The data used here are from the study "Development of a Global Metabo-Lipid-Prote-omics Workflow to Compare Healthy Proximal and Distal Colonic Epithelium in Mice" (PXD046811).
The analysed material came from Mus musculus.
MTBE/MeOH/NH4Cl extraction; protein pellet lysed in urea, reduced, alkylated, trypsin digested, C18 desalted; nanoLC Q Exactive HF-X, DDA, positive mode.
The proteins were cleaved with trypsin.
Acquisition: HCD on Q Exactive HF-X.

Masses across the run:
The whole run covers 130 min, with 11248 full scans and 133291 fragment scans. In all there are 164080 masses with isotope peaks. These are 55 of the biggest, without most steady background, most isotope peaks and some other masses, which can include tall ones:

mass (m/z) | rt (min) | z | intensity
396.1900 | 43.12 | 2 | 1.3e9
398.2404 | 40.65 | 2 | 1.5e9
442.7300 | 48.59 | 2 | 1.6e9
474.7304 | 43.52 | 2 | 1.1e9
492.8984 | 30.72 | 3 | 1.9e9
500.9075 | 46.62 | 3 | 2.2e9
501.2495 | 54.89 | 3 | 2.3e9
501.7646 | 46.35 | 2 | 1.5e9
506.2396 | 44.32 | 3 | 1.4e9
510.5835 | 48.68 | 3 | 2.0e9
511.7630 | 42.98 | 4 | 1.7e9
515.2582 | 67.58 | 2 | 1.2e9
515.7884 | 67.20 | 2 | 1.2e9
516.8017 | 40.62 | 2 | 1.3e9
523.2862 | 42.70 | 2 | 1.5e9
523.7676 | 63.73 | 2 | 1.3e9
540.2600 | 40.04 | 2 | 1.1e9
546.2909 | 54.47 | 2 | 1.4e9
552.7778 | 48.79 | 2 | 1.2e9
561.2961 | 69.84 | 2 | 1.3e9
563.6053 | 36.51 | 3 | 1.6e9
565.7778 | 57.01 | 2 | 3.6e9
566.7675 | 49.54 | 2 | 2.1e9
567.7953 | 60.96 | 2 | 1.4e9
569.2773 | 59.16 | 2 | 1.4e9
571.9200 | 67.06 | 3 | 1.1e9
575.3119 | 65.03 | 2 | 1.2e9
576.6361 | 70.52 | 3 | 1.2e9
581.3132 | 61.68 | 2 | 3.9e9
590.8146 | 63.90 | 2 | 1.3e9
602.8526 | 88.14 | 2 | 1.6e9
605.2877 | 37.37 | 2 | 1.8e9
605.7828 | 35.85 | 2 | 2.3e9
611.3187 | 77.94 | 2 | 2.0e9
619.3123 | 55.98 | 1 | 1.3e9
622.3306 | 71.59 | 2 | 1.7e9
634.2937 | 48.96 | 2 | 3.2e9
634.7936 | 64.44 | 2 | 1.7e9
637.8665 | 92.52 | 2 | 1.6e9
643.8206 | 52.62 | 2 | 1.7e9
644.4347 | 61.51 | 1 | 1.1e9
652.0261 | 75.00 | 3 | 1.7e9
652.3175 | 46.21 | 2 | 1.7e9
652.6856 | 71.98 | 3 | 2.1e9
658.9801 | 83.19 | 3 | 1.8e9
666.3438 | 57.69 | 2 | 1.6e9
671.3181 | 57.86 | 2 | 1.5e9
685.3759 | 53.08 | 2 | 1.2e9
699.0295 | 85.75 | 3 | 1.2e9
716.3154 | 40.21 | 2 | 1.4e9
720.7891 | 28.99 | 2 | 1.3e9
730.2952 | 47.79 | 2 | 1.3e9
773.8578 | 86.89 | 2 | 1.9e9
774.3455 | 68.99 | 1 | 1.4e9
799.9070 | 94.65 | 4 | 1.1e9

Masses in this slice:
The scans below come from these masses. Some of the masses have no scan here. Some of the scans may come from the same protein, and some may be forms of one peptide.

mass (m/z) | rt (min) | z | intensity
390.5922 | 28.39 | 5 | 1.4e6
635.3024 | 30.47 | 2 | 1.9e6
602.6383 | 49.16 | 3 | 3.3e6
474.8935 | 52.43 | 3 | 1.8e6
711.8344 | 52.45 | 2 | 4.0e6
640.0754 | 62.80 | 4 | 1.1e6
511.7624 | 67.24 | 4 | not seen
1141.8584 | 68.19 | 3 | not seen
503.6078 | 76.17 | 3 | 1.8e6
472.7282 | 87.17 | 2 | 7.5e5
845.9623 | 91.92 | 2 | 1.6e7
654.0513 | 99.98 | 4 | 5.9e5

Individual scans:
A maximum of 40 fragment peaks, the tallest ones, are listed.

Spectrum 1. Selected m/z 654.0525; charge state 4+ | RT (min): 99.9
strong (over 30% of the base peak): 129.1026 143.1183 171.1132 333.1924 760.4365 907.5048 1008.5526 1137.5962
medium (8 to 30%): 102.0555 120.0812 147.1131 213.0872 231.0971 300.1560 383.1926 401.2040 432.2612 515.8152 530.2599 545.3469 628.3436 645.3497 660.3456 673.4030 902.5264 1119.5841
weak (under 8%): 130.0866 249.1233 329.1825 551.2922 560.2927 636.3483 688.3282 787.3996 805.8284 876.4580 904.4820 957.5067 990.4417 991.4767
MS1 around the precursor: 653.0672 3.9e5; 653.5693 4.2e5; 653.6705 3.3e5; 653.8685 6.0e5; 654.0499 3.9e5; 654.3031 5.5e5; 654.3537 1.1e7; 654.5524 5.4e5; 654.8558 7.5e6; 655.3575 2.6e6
Likeliest peptide: QRDFLPFVC[Carbamidomethyl]DGC[Carbamidomethyl]SGIFC[Carbamidomethyl]LEHR
P(correct): 0.60
Source protein: AN1-type zinc finger protein 1 (Zfand1, Q8BFR6), if the peptide is right
Peak annotations: imm. E = 102.0555, imm. F = 120.0812, b5 = 660.3456, y13++ = 805.8284, b7 = 904.4820
Likely co-fragmented peptide: GLETFSQLVWK [z=2] - y1 = 147.1131, b2 = 171.1132, b3 = 300.1560, y2 = 333.1924, b4 = 401.2040, y3 = 432.2612, y4 = 545.3469, y5 = 673.4030, y6 = 760.4365, y7 = 907.5048, y8 = 1008.5526, y9 = 1137.5962

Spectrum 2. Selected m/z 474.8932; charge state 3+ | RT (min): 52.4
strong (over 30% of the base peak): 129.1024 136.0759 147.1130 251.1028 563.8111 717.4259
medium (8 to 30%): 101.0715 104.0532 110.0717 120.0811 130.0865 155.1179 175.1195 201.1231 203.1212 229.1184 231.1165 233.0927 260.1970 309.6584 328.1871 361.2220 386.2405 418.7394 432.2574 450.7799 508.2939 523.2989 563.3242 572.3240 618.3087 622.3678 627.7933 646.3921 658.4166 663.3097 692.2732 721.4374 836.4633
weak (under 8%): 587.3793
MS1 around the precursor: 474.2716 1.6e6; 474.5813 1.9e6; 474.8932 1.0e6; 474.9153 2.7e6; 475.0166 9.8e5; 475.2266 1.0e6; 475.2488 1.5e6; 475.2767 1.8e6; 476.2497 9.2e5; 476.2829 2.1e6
Likeliest peptide: GDKMEMLPDTTGK
P(correct): 0.90
Source protein: Synaptopodin-2 (Synpo2, Q91YE8)
Peak annotations: imm. M = 104.0532, y1-H2O = 129.1024, y1-NH3 = 130.0865, y1 = 147.1130, y6++ = 309.6584, y6 = 618.3087, b6 = 692.2732

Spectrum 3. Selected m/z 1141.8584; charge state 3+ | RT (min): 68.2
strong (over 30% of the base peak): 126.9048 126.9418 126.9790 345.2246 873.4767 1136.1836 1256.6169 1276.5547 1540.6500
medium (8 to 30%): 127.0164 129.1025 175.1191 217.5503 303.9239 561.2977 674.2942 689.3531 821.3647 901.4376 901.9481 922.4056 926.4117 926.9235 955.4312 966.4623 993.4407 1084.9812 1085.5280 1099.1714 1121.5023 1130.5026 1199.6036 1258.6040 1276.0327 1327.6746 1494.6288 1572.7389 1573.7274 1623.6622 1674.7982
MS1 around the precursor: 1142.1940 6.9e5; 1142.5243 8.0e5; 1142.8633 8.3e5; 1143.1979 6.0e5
Likeliest peptide: ERMEQFTAQNEEEKTGGMAGGGPDALQTDGLR
P(correct): 0.90
Source protein: Synaptopodin-2 (Synpo2, Q91YE8)
Peak annotations: y1 = 175.1191, y3 = 345.2246, y5 = 561.2977, b5 = 674.2942, y6 = 689.3531, b6 = 821.3647, y8 = 873.4767, y19++ = 901.4376, b7 = 922.4056, b15++ = 926.4117, b8 = 993.4407, b9 = 1121.5023, prec-NH3+++ = 1136.1836, y12 = 1199.6036, y13 = 1256.6169, b24++ = 1276.0327, y14 = 1327.6746, y17 = 1572.7389

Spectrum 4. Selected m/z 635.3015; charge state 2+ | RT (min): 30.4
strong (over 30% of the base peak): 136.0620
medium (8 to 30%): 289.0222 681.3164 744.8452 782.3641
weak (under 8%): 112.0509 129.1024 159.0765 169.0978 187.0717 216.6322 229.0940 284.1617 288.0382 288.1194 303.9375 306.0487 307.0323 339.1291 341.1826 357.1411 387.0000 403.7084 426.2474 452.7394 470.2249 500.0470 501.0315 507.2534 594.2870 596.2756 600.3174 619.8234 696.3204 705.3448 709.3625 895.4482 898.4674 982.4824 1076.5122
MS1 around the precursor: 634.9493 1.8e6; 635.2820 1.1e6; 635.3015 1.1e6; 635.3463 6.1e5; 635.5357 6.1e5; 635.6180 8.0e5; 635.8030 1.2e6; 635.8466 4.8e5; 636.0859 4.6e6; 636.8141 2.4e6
Likeliest peptide: ADTSLTSSTSSGR
P(correct): 0.99
Source protein: Synaptopodin-2 (Synpo2, Q91YE8)
Peak annotations: a2 = 159.0765, b2 = 187.0717, b3 = 288.1194, b4-H2O = 357.1411, b5-H2O = 470.2249, y5 = 507.2534, y6 = 594.2870, y7 = 681.3164, y8 = 782.3641, y9 = 895.4482, y10 = 982.4824

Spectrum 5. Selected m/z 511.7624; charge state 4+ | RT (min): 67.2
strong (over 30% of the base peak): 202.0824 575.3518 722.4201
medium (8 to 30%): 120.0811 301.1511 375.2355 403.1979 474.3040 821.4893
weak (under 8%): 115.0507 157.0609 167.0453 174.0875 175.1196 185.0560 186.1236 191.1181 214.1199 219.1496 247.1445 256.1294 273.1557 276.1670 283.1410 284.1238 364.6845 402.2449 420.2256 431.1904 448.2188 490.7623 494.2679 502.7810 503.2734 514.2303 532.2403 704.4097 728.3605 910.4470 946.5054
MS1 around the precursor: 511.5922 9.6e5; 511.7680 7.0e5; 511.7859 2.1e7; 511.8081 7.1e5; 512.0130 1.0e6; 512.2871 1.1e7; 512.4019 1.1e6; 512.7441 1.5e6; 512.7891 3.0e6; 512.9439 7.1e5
Likeliest peptide: LC[Carbamidomethyl]HVPSGEALPLDHTLER
P(correct): 0.55
Source protein: AN1-type zinc finger protein 1 (Zfand1, Q8BFR6), if the peptide is right
Peak annotations: y1 = 175.1196, y8++ = 490.7623
Likely co-fragmented peptide: SNVFTVVTR [z=2] - b2 = 202.0824, y2 = 276.1670, b3 = 301.1511, y3 = 375.2355, b4 = 448.2188, y4 = 474.3040, y5 = 575.3518, y6 = 722.4201, y7 = 821.4893

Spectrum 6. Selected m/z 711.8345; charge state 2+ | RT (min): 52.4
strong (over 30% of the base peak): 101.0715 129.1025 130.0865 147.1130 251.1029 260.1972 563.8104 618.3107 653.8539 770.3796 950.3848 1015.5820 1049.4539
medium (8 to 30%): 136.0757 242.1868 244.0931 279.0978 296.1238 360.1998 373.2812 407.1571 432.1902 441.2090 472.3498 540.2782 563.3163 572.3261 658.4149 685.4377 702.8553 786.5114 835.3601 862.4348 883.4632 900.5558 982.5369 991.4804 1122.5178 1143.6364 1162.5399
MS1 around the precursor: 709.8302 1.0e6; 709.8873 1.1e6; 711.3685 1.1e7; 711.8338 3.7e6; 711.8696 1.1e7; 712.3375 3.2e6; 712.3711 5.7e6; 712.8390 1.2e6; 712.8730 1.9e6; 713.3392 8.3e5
Likeliest peptide: GDKMEMLPDTTGK
P(correct): 0.90
Source protein: Synaptopodin-2 (Synpo2, Q91YE8)
Peak annotations: y1-H2O = 129.1025, y1-NH3 = 130.0865, y1 = 147.1130, b4 = 432.1902, y6 = 618.3107, y8 = 862.4348, y9 = 991.4804, y10 = 1122.5178
Likely co-fragmented peptide: DYQDNKADVILK [z=2] - y2 = 260.1972, b2 = 279.0978, y3 = 373.2812, b3 = 407.1571, y4 = 472.3498, y6 = 658.4149, y7 = 786.5114, b7 = 835.3601, y8 = 900.5558, b8 = 950.3848, y9 = 1015.5820, b9 = 1049.4539, y10 = 1143.6364, b10 = 1162.5399

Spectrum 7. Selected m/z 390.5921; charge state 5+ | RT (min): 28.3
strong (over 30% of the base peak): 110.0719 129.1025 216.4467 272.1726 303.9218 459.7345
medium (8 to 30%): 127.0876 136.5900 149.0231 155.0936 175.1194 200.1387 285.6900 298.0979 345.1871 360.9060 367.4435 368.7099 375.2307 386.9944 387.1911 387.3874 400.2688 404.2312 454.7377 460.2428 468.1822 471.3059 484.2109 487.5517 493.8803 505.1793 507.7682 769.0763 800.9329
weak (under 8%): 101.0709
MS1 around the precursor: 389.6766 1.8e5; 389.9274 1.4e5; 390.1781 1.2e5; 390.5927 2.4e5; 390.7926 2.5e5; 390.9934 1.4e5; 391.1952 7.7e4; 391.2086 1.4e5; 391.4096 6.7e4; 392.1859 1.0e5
Likeliest peptide: HQSDHDC[Carbamidomethyl]EKLEVAKPR
P(correct): 0.90
Source protein: AN1-type zinc finger protein 1 (Zfand1, Q8BFR6)
Peak annotations: imm. Q = 101.0709, imm. H = 110.0719, y2++ = 136.5900, y1 = 175.1194, y2 = 272.1726, y5++ = 285.6900, prec-H2O^5 = 386.9944, prec-NH3^5 = 387.1911, y3 = 400.2688, b4 = 468.1822, y4 = 471.3059, b8++ = 505.1793

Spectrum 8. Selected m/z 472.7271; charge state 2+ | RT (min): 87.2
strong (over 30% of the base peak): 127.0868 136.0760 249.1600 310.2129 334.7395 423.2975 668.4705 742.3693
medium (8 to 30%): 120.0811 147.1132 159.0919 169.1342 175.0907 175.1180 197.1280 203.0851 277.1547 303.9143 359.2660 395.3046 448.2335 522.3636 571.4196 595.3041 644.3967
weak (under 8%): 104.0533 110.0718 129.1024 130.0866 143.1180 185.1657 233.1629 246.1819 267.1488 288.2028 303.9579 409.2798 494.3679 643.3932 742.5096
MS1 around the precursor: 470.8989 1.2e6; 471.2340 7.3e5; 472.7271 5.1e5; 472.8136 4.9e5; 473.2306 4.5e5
Likeliest peptide: AMFFC[Carbamidomethyl]LR
P(correct): 0.99
Source protein: AN1-type zinc finger protein 1 (Zfand1, Q8BFR6)
Peak annotations: imm. M = 104.0533, imm. F = 120.0811, a2 = 175.0907, y1 = 175.1180, b2 = 203.0851, y2 = 288.2028, y3 = 448.2335, y4 = 595.3041, y5 = 742.3693

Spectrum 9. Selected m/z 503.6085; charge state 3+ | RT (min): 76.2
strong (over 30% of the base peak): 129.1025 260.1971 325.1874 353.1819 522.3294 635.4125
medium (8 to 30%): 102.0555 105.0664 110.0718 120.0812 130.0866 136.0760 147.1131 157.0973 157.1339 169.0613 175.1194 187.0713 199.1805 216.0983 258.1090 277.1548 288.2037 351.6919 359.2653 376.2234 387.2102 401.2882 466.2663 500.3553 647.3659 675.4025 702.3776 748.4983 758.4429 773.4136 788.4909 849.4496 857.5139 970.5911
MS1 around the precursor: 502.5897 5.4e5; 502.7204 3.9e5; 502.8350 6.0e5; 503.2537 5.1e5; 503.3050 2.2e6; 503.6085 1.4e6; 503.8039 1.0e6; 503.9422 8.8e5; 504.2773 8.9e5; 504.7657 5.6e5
Likeliest peptide: SQEGHLVEEVILR
P(correct): 0.99
Source protein: Synaptopodin-2 (Synpo2, Q91YE8)
Peak annotations: imm. E = 102.0555, imm. H = 110.0718, y1 = 175.1194, b2 = 216.0983, y2 = 288.2037, y3 = 401.2882, y4 = 500.3553, y11++ = 647.3659, y6 = 758.4429, y7 = 857.5139, y8 = 970.5911

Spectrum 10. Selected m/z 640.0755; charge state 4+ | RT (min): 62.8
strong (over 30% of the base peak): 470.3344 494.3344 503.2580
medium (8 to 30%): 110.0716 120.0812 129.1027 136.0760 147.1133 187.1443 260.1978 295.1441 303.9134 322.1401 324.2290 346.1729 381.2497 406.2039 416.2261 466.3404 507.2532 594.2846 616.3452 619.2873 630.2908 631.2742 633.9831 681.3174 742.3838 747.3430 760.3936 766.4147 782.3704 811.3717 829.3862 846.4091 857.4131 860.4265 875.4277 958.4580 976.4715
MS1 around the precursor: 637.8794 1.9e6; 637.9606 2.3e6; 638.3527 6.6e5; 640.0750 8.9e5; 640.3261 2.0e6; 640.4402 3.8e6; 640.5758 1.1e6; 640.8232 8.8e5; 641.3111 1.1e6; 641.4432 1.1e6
Compared with scan 4, the neutral mass is about 1287.68 Da heavier. The peaks in common include scan 4's y5, y6, y7 and y8.
Likeliest peptide: TVHIN[Deamidated]SIPAPEKADTSLTSSTSSGR
P(correct): 0.80
Source protein: Synaptopodin-2 (Synpo2, Q91YE8), if the peptide is right
Peak annotations: imm. H = 110.0716, y4 = 406.2039, y5 = 507.2532, y6 = 594.2846, y7 = 681.3174, b7 = 766.4147, y8 = 782.3704

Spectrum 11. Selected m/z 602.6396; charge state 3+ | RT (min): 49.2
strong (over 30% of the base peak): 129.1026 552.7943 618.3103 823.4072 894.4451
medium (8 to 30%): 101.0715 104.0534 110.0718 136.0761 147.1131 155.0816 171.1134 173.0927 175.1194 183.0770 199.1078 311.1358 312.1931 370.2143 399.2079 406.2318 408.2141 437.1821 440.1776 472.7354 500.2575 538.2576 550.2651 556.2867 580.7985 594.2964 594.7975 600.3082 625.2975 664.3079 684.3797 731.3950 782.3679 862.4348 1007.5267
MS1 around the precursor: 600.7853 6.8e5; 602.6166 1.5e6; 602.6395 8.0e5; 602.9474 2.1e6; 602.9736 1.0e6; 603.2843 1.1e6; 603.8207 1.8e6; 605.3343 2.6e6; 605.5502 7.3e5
Against scan 6, this peptide measures about 383.24 Da heavier. The peaks in common include scan 6's y1, y6 and y8.
Likeliest peptide: LNRGDKMEMLPDTTGK
P(correct): 0.90
Source protein: Synaptopodin-2 (Synpo2, Q91YE8)
Peak annotations: imm. M = 104.0534, y1-H2O = 129.1026, y1 = 147.1131, b7-H2O++ = 399.2079, y4 = 406.2318, b7++ = 408.2141, b8++ = 472.7354, b9++ = 538.2576, b5 = 556.2867, b10++ = 594.7975, y6 = 618.3103, b6 = 684.3797, y7 = 731.3950, y8 = 862.4348

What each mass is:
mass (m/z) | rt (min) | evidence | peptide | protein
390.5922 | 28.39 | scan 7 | HQSDHDC[Carbamidomethyl]EKLEVAKPR | Zfand1
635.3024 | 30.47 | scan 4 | ADTSLTSSTSSGR | Synpo2
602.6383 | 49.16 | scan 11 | LNRGDKMEMLPDTTGK | Synpo2
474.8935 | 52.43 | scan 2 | GDKMEMLPDTTGK | Synpo2
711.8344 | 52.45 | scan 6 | GDKMEMLPDTTGK | Synpo2
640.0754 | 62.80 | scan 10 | TVHIN[Deamidated]SIPAPEKADTSLTSSTSSGR (uncertain) | Synpo2, if the peptide is right
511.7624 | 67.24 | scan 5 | LC[Carbamidomethyl]HVPSGEALPLDHTLER (uncertain) | Zfand1, if the peptide is right
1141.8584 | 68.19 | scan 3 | ERMEQFTAQNEEEKTGGMAGGGPDALQTDGLR | Synpo2
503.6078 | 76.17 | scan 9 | SQEGHLVEEVILR | Synpo2
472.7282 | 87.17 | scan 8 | AMFFC[Carbamidomethyl]LR | Zfand1
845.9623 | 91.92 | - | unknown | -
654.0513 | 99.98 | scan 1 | QRDFLPFVC[Carbamidomethyl]DGC[Carbamidomethyl]SGIFC[Carbamidomethyl]LEHR (uncertain) | Zfand1, if the peptide is right

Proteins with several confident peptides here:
- Scans 2, 3, 4, 6, 9 and 11: 5 peptides of Synaptopodin-2 (Synpo2, Q91YE8). These scans cover residues 167-179, 244-256, 468-483 and 493-524 of its 1087 residues. Scan 10 may belong here too.
- Scans 7 and 8: 2 peptides of AN1-type zinc finger protein 1 (Zfand1, Q8BFR6). These scans cover residues 92-107 and 180-186 of its 268 residues. Scans 1 and 5 may belong here too.